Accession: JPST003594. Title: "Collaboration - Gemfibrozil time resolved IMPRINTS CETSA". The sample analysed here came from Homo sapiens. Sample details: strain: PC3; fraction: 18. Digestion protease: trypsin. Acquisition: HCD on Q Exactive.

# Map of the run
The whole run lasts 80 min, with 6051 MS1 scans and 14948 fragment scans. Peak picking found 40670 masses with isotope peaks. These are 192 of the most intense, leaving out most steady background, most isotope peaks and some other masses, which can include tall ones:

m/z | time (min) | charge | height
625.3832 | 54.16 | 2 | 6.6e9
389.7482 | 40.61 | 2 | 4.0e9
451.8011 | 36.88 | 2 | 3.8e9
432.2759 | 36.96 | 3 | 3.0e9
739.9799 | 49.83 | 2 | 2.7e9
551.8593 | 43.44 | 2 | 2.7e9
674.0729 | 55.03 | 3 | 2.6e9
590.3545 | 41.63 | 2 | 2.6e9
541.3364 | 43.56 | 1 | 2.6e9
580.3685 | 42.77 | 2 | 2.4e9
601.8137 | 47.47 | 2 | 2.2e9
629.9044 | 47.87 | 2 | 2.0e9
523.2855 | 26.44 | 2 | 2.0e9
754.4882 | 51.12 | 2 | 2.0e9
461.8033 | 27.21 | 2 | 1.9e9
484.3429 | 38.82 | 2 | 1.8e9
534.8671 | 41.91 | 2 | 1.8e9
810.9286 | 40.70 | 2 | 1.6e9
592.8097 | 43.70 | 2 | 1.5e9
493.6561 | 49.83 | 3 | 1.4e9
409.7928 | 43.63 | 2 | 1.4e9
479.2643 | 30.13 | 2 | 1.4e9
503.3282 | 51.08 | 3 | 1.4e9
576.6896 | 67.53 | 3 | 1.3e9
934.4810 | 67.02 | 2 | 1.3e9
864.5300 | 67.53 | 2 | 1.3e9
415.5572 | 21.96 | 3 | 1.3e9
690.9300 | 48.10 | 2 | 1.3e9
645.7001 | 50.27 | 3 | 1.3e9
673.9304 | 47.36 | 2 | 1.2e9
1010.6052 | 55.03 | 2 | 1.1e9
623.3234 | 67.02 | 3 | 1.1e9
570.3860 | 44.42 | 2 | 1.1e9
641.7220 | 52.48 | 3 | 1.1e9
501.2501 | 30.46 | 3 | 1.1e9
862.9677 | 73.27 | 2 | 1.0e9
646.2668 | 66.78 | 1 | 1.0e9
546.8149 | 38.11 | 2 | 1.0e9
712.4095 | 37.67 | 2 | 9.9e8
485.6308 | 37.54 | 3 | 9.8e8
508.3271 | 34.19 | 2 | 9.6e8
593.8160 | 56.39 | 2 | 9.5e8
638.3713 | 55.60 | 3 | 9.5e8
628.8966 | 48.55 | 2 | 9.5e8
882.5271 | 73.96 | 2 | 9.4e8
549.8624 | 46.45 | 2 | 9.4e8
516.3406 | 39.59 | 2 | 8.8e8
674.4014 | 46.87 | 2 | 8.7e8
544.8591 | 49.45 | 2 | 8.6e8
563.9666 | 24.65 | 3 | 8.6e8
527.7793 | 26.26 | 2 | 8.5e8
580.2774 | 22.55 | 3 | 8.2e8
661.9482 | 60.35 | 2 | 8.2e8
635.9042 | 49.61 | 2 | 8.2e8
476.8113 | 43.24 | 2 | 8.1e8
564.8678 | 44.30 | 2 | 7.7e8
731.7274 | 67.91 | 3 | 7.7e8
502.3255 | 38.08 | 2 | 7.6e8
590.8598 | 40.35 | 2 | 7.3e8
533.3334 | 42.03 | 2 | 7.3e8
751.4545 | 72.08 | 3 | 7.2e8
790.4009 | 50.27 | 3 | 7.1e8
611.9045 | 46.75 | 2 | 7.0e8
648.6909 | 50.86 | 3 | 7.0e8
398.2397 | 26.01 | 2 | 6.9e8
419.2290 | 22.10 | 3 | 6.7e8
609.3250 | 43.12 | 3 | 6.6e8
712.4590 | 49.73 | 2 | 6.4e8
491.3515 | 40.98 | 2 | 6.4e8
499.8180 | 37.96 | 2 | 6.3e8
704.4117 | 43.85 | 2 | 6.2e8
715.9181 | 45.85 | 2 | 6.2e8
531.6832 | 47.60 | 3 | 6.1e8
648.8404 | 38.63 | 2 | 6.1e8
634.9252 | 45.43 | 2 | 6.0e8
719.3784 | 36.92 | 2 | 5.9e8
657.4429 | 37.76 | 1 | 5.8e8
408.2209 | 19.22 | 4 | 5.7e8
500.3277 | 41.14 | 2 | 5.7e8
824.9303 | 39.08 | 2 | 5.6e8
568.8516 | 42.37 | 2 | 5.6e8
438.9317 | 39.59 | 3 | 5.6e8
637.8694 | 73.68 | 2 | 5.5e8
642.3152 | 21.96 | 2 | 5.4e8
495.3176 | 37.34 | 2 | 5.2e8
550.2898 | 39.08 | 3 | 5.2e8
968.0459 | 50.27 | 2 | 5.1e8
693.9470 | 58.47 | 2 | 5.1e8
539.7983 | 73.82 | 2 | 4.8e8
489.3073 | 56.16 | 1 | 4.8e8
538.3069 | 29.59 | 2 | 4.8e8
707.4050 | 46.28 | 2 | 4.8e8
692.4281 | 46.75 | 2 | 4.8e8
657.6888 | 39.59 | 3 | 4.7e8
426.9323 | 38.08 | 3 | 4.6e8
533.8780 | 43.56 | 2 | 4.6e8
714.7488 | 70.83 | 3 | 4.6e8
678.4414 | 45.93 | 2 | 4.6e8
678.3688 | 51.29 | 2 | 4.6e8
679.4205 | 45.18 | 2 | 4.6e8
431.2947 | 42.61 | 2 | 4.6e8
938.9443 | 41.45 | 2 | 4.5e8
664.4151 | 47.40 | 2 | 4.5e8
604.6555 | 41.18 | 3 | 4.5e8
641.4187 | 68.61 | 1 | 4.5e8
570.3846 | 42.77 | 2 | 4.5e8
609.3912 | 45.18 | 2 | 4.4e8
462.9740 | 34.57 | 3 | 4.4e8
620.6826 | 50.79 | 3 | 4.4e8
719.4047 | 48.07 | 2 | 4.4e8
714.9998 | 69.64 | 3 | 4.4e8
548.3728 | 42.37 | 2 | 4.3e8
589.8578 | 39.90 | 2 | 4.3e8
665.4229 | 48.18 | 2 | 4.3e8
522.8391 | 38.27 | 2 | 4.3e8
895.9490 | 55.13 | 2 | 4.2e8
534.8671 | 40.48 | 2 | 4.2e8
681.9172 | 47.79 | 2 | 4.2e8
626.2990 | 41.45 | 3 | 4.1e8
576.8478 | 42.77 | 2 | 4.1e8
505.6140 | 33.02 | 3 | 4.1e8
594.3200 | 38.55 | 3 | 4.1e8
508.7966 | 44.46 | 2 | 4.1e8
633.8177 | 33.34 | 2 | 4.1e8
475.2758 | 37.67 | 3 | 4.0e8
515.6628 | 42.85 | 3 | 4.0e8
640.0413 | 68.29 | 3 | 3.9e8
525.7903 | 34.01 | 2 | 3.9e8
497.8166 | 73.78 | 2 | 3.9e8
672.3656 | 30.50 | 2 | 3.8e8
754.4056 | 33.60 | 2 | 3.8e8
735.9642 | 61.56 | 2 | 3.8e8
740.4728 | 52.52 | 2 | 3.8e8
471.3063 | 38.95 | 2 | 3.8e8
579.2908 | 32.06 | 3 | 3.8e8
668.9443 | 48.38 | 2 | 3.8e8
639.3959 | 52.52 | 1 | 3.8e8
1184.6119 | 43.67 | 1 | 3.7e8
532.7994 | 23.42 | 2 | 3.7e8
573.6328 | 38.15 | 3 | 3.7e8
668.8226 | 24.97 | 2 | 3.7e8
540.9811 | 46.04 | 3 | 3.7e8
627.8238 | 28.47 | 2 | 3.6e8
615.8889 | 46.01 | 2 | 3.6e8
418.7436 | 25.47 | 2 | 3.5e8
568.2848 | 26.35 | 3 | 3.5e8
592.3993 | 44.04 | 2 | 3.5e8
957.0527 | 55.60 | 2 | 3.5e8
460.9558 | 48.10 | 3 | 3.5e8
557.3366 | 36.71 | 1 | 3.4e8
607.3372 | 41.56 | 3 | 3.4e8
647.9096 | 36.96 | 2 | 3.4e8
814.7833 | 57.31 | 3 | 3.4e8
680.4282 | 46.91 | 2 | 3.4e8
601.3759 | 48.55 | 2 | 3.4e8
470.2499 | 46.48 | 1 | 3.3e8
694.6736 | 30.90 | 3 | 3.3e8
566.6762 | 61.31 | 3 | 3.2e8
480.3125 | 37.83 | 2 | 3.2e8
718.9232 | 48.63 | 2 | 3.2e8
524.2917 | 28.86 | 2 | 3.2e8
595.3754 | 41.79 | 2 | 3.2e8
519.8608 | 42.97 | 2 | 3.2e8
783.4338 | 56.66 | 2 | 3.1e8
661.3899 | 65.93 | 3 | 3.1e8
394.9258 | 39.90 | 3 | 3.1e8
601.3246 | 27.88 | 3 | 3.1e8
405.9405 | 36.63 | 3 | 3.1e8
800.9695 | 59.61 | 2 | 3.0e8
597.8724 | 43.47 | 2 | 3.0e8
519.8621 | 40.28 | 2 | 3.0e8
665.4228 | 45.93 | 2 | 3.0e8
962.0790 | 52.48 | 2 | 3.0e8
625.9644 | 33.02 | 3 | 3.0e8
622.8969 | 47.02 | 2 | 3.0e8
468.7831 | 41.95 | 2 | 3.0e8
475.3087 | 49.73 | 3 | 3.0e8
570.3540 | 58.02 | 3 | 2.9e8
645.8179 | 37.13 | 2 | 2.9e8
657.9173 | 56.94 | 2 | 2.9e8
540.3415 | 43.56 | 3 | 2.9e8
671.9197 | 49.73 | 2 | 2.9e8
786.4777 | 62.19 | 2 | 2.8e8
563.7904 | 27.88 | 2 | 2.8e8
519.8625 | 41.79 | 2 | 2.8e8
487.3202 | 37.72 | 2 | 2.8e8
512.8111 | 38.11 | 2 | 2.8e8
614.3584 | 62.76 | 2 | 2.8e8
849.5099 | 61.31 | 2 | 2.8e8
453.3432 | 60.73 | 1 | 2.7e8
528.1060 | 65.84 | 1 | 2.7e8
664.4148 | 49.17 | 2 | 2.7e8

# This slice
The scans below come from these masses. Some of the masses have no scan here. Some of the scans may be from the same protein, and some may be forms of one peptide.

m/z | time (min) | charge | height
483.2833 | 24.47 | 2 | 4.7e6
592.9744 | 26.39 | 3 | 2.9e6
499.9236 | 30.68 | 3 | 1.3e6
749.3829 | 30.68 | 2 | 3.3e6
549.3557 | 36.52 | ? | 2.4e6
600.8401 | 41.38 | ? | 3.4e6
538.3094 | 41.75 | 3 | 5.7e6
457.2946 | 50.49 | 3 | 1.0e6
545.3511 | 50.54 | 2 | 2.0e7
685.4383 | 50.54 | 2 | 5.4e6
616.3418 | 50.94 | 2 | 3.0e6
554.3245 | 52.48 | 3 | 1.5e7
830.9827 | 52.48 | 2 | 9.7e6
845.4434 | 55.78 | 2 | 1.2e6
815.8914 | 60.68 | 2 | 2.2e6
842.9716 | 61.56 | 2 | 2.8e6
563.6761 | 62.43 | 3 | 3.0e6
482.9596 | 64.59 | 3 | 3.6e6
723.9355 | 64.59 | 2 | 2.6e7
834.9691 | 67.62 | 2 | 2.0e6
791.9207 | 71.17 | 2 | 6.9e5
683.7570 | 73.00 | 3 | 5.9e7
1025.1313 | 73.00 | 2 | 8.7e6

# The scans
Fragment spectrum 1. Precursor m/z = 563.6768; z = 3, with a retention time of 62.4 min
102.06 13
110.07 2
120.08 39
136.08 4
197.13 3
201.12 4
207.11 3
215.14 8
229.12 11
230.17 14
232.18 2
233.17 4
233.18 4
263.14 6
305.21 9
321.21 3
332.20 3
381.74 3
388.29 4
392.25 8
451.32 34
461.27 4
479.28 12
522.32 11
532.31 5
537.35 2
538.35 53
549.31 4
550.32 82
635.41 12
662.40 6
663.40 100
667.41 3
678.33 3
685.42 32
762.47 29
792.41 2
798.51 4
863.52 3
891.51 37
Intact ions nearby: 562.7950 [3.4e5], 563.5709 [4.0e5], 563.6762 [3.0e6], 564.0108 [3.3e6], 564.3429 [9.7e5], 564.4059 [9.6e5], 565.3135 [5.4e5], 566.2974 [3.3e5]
Leading candidate: [TMTpro]-SSAIVEIFSK[TMTpro] (0.99)
Assigned peaks:
m/z 102.06: imm(E)
m/z 120.08: imm(F)
m/z 201.12: int. VE-CO
m/z 229.12: int. VE
m/z 305.21: intact tag
m/z 392.25: b1
m/z 451.32: y1
m/z 461.27: b2-H2O
m/z 479.28: b2
m/z 522.32: a3
m/z 532.31: b3-H2O
m/z 538.35: y2
m/z 550.32: b3
m/z 635.41: a4
m/z 663.40: b4
m/z 667.41: y3-H2O
m/z 685.42: y3
m/z 762.47: b5
m/z 798.51: y4
m/z 863.52: a6
m/z 891.51: b6

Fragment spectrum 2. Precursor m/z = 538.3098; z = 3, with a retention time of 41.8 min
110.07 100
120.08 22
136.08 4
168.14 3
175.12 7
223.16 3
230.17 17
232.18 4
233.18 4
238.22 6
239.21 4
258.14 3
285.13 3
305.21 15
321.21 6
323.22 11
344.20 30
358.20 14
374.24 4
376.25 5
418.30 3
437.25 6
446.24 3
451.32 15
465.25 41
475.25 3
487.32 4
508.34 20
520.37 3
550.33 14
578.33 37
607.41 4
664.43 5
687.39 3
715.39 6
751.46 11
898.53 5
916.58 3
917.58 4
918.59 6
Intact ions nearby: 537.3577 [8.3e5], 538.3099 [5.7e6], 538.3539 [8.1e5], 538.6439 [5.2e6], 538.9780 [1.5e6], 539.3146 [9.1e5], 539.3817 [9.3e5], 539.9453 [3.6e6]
Leading candidate: [TMTpro]-C[Carbamidomethyl]LHFSGVGK[TMTpro] (0.99)
Assigned peaks:
m/z 110.07: imm(H)
m/z 120.08: imm(F)
m/z 285.13: int. HF
m/z 305.21: intact tag
m/z 358.20: b3²⁺
m/z 437.25: a1
m/z 451.32: y1
m/z 465.25: b1
m/z 475.25: b5²⁺
m/z 508.34: y2
m/z 550.33: a2
m/z 578.33: b2
m/z 607.41: y3
m/z 664.43: y4
m/z 687.39: a3
m/z 715.39: b3
m/z 751.46: y5
m/z 898.53: y6

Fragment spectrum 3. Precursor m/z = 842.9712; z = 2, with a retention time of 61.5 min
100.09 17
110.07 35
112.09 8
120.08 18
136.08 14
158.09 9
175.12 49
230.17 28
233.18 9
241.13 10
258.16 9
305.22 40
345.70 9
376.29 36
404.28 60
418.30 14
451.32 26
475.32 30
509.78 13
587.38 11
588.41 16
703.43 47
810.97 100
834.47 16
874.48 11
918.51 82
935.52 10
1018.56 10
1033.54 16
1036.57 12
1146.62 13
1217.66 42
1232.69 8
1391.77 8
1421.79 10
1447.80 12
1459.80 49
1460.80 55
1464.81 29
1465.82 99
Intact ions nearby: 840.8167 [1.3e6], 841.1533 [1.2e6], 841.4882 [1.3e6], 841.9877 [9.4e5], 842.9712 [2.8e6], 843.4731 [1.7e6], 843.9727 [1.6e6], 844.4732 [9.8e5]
Leading candidate: [TMTpro]-VALDMTTLTIM[Oxidation]R (0.99)
Assigned peaks:
m/z 112.09: imm(R-NH3)
m/z 158.09: y1-NH3
m/z 175.12: y1
m/z 258.16: y2-CH4SO
m/z 305.22: intact tag
m/z 376.29: a1
m/z 404.28: b1
m/z 475.32: b2
m/z 588.41: b3
m/z 703.43: b4
m/z 810.97: parent-CH4SO²⁺
m/z 834.47: b5
m/z 918.51: y8-CH4SO
m/z 935.52: b6
m/z 1018.56: b7-H2O
m/z 1033.54: y9-CH4SO
m/z 1036.57: b7
m/z 1146.62: y10-CH4SO
m/z 1217.66: y11-CH4SO
m/z 1232.69: b9-H2O

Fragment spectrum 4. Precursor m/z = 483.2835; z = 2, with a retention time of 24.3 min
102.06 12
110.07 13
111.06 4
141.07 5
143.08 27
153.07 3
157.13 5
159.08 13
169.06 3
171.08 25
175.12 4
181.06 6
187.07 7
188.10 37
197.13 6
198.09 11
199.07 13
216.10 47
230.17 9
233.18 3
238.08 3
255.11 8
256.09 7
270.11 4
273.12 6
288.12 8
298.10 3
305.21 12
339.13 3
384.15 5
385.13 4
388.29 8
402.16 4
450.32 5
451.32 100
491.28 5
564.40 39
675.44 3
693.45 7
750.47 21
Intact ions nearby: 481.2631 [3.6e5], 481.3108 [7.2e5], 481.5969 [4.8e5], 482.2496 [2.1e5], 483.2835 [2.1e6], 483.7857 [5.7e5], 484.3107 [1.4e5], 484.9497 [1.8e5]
Leading candidate: ASGGEIK[TMTpro] (0.98)
Assigned peaks:
m/z 102.06: imm(E)
m/z 141.07: b2-H2O
m/z 159.08: b2
m/z 169.06: int. GE-H2O
m/z 187.07: int. GE
m/z 188.10: a3
m/z 198.09: b3-H2O
m/z 216.10: b3
m/z 255.11: b4-H2O
m/z 273.12: b4
m/z 305.21: intact tag
m/z 384.15: b5-H2O
m/z 402.16: b5
m/z 451.32: y1
m/z 564.40: y2
m/z 675.44: y3-H2O
m/z 693.45: y3
m/z 750.47: y4

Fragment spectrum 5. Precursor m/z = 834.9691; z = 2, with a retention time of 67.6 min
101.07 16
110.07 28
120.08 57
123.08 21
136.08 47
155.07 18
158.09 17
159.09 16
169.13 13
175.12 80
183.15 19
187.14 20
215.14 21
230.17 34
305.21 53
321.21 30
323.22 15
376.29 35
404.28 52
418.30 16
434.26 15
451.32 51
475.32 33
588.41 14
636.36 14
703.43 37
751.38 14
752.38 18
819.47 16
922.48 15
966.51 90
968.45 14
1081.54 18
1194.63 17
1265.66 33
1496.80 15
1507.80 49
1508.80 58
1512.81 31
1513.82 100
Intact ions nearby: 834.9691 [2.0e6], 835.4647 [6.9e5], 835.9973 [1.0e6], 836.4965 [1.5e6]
Relative to scan 3, the neutral mass is about 16.00 Da lighter. The peaks in common include scan 3's b1, b2, b3, b4 and y1.
Leading candidate: [TMTpro]-VALDMTTLTIMR (0.90)
Assigned peaks:
m/z 158.09: y1-NH3
m/z 175.12: y1
m/z 305.21: intact tag
m/z 376.29: a1
m/z 404.28: b1
m/z 475.32: b2
m/z 588.41: b3
m/z 703.43: b4
m/z 966.51: y8
m/z 1081.54: y9
m/z 1194.63: y10
m/z 1265.66: y11

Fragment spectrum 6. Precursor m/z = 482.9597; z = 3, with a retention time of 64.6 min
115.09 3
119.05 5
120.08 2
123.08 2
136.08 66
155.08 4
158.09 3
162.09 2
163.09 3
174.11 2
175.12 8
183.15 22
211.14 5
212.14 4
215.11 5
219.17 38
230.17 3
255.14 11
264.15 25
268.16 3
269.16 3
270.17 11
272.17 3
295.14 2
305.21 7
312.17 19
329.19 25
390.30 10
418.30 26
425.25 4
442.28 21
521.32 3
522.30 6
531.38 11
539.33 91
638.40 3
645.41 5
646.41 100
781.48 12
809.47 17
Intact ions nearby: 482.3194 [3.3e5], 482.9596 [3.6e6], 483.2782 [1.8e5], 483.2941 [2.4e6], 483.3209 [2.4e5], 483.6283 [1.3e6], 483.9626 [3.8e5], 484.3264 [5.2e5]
Leading candidate: [TMTpro]-LLDYVPIGPR (0.99)
Assigned peaks:
m/z 136.08: imm(Y)
m/z 155.08: int. GP
m/z 158.09: y1-NH3
m/z 175.12: y1
m/z 183.15: int. PI-CO
m/z 211.14: int. PI
m/z 255.14: y2-NH3
m/z 268.16: int. PIG
m/z 270.17: y5²⁺
m/z 272.17: y2
m/z 305.21: intact tag
m/z 312.17: y3-NH3
m/z 329.19: y3
m/z 390.30: a1
m/z 418.30: b1
m/z 425.25: y4-NH3
m/z 442.28: y4
m/z 522.30: y5-NH3
m/z 531.38: b2
m/z 539.33: y5
m/z 638.40: y6
m/z 646.41: b3
m/z 781.48: a4
m/z 809.47: b4

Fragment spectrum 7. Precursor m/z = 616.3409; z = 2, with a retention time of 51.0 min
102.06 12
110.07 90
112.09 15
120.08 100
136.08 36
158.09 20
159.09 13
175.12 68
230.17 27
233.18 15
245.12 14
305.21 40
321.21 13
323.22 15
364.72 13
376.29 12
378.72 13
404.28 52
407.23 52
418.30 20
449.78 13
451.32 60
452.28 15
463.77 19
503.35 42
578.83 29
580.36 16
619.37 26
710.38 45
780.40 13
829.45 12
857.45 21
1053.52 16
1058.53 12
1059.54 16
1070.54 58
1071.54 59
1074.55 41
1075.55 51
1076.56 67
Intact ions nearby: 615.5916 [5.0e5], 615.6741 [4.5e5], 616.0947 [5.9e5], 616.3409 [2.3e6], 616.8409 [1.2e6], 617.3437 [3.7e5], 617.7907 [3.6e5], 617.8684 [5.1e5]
Leading candidate: [TMTpro]-FGSNFLSR (0.99)
Assigned peaks:
m/z 112.09: imm(R-NH3)
m/z 120.08: imm(F)
m/z 158.09: y1-NH3
m/z 175.12: y1
m/z 245.12: y2-NH3
m/z 305.21: intact tag
m/z 452.28: b1
m/z 710.38: b4
m/z 780.40: y7
m/z 829.45: a5
m/z 857.45: b5

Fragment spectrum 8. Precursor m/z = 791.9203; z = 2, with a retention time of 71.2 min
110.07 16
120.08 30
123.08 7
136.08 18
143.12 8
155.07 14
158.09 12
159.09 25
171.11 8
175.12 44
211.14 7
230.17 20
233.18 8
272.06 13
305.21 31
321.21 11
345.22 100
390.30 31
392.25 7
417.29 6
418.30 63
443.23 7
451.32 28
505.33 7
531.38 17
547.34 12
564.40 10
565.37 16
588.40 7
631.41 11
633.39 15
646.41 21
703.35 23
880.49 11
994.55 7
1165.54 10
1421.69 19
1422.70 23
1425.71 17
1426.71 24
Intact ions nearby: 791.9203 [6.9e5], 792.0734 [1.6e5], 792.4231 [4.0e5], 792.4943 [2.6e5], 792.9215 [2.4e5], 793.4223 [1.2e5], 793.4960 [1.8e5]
Leading candidate: [TMTpro]-LFWEWGDGIR (0.99)
Assigned peaks:
m/z 120.08: imm(F)
m/z 143.12: int. GI-CO
m/z 158.09: y1-NH3
m/z 159.09: imm(W)
m/z 171.11: int. GI
m/z 175.12: y1
m/z 305.21: intact tag
m/z 345.22: y3
m/z 390.30: a1
m/z 418.30: b1
m/z 443.23: y4-NH3
m/z 565.37: b2
m/z 703.35: y6
m/z 880.49: b4
m/z 1165.54: y9

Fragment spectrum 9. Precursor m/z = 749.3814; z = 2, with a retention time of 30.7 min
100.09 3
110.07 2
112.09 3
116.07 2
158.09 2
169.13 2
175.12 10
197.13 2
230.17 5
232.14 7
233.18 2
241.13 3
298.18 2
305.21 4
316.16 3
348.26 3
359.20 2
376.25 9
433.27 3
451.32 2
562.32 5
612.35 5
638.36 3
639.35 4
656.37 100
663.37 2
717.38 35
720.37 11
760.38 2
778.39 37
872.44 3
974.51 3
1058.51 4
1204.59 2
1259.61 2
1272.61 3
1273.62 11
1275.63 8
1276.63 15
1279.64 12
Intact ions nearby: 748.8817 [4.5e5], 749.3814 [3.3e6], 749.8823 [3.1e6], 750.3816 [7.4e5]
Leading candidate: [TMTpro]-AGETDPVTTM[Oxidation]R (0.99)
Assigned peaks:
m/z 112.09: imm(R-NH3)
m/z 158.09: y1-NH3
m/z 175.12: y1
m/z 298.18: int. PVT
m/z 305.21: intact tag
m/z 348.26: a1
m/z 359.20: y3-CH4SO
m/z 376.25: b1
m/z 433.27: b2
m/z 562.32: b3
m/z 656.37: y6-CH4SO
m/z 663.37: b4
m/z 717.38: parent-CH4SO²⁺
m/z 720.37: y6
m/z 760.38: b5-H2O
m/z 778.39: b5
m/z 872.44: y8-CH4SO
m/z 974.51: b7
m/z 1058.51: y10-CH4SO

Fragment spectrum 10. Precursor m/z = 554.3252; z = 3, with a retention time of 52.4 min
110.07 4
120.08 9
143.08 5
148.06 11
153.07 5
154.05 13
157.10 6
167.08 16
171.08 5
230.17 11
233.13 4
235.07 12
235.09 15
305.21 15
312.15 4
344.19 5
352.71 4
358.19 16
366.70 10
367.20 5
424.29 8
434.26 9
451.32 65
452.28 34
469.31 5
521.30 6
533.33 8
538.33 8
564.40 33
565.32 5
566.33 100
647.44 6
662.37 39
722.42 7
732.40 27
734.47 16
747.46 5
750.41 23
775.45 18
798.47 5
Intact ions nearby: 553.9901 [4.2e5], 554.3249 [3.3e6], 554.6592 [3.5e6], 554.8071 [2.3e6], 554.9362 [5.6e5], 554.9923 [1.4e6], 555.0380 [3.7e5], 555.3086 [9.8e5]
Leading candidate: [TMTpro]-FNPSISM[Oxidation]IK[TMTpro] (0.99)
Assigned peaks:
m/z 120.08: imm(F)
m/z 235.07: int. SM[Oxidation]
m/z 305.21: intact tag
m/z 424.29: a1
m/z 451.32: y1
m/z 452.28: b1
m/z 538.33: a2
m/z 564.40: y2
m/z 566.33: b2
m/z 647.44: y3-CH4SO
m/z 722.42: a4
m/z 732.40: b4-H2O
m/z 734.47: y4-CH4SO
m/z 750.41: b4
m/z 798.47: y4

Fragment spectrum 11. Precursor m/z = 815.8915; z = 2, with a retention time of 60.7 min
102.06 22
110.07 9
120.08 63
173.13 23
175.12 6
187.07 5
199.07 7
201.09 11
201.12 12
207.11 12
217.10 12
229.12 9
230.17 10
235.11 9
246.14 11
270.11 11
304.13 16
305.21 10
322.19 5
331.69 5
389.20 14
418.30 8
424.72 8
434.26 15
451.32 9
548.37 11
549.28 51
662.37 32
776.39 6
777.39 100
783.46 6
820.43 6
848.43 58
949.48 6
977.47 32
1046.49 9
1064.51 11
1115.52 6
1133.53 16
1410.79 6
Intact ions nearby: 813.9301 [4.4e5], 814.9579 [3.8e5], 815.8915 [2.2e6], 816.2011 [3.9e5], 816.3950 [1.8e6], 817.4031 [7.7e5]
Leading candidate: [TMTpro]-EDIDAESSFSLN (0.99)
Assigned peaks:
m/z 102.06: imm(E)
m/z 120.08: imm(F)
m/z 173.13: int. SL-CO
m/z 187.07: int. DA
m/z 201.09: int. AE
m/z 201.12: int. SL
m/z 207.11: int. SF-CO
m/z 217.10: int. SF-H2O
m/z 229.12: y2-NH3
m/z 235.11: int. SF
m/z 246.14: y2
m/z 305.21: intact tag
m/z 434.26: b1
m/z 549.28: b2
m/z 662.37: b3
m/z 777.39: b4
m/z 820.43: a5
m/z 848.43: b5
m/z 949.48: a6
m/z 977.47: b6
m/z 1046.49: b7-H2O
m/z 1064.51: b7
m/z 1133.53: b8-H2O

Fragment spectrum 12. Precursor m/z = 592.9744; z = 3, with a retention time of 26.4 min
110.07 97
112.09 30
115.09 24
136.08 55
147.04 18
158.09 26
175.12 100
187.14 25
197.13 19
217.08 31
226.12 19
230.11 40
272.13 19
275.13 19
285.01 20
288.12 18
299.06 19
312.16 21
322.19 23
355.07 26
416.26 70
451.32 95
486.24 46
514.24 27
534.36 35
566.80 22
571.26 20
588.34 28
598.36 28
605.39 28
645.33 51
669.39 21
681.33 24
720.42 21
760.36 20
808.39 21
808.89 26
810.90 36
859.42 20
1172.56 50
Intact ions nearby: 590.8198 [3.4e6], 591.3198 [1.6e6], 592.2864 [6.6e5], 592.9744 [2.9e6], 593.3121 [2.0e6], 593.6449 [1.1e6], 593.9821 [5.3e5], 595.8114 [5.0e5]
Leading candidate: [TMTpro]-SGRPSEVDNDQLR (0.99)
Assigned peaks:
m/z 112.09: imm(R-NH3)
m/z 158.09: y1-NH3
m/z 175.12: y1
m/z 416.26: y3
m/z 566.80: b8²⁺
m/z 588.34: b3-NH3
m/z 645.33: y5
m/z 681.33: b10²⁺
m/z 760.36: y6
m/z 859.42: y7
m/z 1172.56: y10

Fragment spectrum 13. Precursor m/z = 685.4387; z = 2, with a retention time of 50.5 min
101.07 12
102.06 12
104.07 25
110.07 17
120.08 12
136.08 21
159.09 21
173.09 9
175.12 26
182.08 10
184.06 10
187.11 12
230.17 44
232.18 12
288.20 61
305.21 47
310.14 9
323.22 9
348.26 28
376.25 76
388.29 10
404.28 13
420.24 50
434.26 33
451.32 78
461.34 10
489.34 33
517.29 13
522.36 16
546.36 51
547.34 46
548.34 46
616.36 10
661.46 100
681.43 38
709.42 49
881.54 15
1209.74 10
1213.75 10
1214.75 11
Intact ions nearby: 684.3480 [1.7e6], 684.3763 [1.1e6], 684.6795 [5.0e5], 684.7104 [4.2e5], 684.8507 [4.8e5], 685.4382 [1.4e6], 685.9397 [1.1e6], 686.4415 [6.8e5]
Leading candidate: [TMTpro]-AIGYPLK[TMTpro] (0.98)
Assigned peaks:
m/z 136.08: imm(Y)
m/z 305.21: intact tag
m/z 348.26: a1
m/z 376.25: b1
m/z 451.32: y1
m/z 461.34: a2
m/z 489.34: b2
m/z 546.36: b3
m/z 661.46: y3
m/z 681.43: a4
m/z 709.42: b4
m/z 881.54: y5

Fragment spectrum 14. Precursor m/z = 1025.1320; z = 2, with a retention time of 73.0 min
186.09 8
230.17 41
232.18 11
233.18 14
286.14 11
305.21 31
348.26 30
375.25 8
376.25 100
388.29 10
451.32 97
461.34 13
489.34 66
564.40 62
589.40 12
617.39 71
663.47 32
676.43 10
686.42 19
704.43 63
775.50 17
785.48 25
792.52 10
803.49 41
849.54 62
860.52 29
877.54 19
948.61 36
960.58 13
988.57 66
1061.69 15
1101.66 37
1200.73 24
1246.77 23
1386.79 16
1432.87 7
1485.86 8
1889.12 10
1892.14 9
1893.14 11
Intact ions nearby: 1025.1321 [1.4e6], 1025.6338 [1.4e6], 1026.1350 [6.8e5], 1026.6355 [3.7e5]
Leading candidate: [TMTpro]-ALQSVGQIVGEVLK[TMTpro] (0.99)
Assigned peaks:
m/z 186.09: int. GQ
m/z 286.14: int. VGE
m/z 305.21: intact tag
m/z 348.26: a1
m/z 376.25: b1
m/z 451.32: y1
m/z 461.34: a2
m/z 489.34: b2
m/z 564.40: y2
m/z 589.40: a3
m/z 617.39: b3
m/z 663.47: y3
m/z 676.43: a4
m/z 686.42: b4-H2O
m/z 704.43: b4
m/z 775.50: a5
m/z 785.48: b5-H2O
m/z 792.52: y4
m/z 803.49: b5
m/z 849.54: y5
m/z 860.52: b6
m/z 948.61: y6
m/z 960.58: a7
m/z 988.57: b7
m/z 1061.69: y7
m/z 1101.66: b8
m/z 1200.73: b9
m/z 1246.77: y9
m/z 1386.79: b11
m/z 1432.87: y11
m/z 1485.86: b12

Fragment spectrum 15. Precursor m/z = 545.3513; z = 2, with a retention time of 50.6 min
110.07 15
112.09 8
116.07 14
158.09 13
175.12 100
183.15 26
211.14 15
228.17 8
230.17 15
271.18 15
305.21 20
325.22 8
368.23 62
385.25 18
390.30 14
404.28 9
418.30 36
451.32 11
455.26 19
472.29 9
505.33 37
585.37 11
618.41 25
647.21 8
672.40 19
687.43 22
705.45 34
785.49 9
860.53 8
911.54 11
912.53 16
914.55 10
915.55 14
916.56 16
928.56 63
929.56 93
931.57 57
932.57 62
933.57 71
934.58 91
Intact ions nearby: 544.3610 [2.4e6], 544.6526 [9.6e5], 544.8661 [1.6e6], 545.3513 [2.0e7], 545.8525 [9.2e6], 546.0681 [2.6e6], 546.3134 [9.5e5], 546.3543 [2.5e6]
Leading candidate: [TMTpro]-LSLSPLR (0.99)
Assigned peaks:
m/z 112.09: imm(R-NH3)
m/z 158.09: y1-NH3
m/z 175.12: y1
m/z 271.18: y2-NH3
m/z 305.21: intact tag
m/z 368.23: y3-NH3
m/z 385.25: y3
m/z 390.30: a1
m/z 418.30: b1
m/z 455.26: y4-NH3
m/z 472.29: y4
m/z 505.33: b2
m/z 585.37: y5
m/z 618.41: b3
m/z 672.40: y6
m/z 687.43: b4-H2O
m/z 705.45: b4

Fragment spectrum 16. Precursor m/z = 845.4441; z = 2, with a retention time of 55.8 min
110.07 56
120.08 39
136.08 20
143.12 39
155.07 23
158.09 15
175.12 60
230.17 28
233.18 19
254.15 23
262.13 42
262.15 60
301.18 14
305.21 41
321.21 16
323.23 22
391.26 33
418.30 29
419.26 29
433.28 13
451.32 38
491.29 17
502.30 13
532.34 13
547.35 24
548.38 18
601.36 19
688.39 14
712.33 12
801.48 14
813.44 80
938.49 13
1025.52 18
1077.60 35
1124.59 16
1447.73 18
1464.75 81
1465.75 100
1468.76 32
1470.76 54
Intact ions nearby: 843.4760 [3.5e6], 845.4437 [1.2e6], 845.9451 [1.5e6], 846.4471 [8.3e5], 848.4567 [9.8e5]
Leading candidate: [TMTpro]-NM[Oxidation]VSILSSFESR (0.99)
Assigned peaks:
m/z 120.08: imm(F)
m/z 158.09: y1-NH3
m/z 175.12: y1
m/z 262.15: y2
m/z 305.21: intact tag
m/z 391.26: a1
m/z 419.26: b1
m/z 502.30: b2-CH4SO
m/z 601.36: b3-CH4SO
m/z 688.39: b4-CH4SO
m/z 712.33: y6
m/z 801.48: b5-CH4SO
m/z 813.44: parent-CH4SO²⁺
m/z 938.49: y8
m/z 1025.52: y9
m/z 1124.59: y10

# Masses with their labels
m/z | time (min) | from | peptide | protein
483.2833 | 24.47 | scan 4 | ASGGEIK[TMTpro] | LIMA1
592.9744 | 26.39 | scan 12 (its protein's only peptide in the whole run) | [TMTpro]-SGRPSEVDNDQLR | SETMAR (rests on one peptide)
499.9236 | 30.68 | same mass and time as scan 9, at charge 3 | [TMTpro]-AGETDPVTTM[Oxidation]R | HAGH
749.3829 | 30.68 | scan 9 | [TMTpro]-AGETDPVTTM[Oxidation]R | HAGH
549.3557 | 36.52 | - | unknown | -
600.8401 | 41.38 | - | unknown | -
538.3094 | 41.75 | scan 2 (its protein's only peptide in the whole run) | [TMTpro]-C[Carbamidomethyl]LHFSGVGK[TMTpro] | RCC1L (rests on one peptide)
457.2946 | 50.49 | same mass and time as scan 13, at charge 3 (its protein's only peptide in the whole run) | [TMTpro]-AIGYPLK[TMTpro] | MSANTD2 (rests on one peptide)
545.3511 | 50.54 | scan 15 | [TMTpro]-LSLSPLR | MAP1S
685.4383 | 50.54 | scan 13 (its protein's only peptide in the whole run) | [TMTpro]-AIGYPLK[TMTpro] | MSANTD2 (rests on one peptide)
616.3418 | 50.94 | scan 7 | [TMTpro]-FGSNFLSR | ASAP1
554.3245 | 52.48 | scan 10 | [TMTpro]-FNPSISM[Oxidation]IK[TMTpro] | CUL2
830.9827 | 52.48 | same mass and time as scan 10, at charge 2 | [TMTpro]-FNPSISM[Oxidation]IK[TMTpro] | CUL2
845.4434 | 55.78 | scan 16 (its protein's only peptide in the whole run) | [TMTpro]-NM[Oxidation]VSILSSFESR | EXOC7 (rests on one peptide)
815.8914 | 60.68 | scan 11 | [TMTpro]-EDIDAESSFSLN | CUL2
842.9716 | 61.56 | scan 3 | [TMTpro]-VALDMTTLTIM[Oxidation]R | PSMC6
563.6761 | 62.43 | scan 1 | [TMTpro]-SSAIVEIFSK[TMTpro] | LIMA1
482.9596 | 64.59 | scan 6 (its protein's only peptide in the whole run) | [TMTpro]-LLDYVPIGPR | NSF (rests on one peptide)
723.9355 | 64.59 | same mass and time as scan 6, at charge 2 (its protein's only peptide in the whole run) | [TMTpro]-LLDYVPIGPR | NSF (rests on one peptide)
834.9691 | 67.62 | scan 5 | [TMTpro]-VALDMTTLTIMR | PSMC6
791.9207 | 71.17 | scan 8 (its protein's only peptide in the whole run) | [TMTpro]-LFWEWGDGIR | CMTR1 (rests on one peptide)
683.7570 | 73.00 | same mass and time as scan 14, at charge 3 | [TMTpro]-ALQSVGQIVGEVLK[TMTpro] | PSMC6
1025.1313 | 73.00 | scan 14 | [TMTpro]-ALQSVGQIVGEVLK[TMTpro] | PSMC6

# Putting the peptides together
- Scans 1 and 4: 2 peptides of LIM domain and actin-binding protein 1 (LIMA1, Q9UHB6). These scans cover residues 31-40 and 293-299 of its 759 residues.
- Scans 3, 5 and 14: 2 peptides of 26S proteasome regulatory subunit 10B (PSMC6, P62333). These scans cover residues 49-62 and 98-109 of its 389 residues.
- Scans 10 and 11: 2 peptides of Cullin-2 (CUL2, Q13617). These scans cover residues 630-641 and 711-719 of its 745 residues.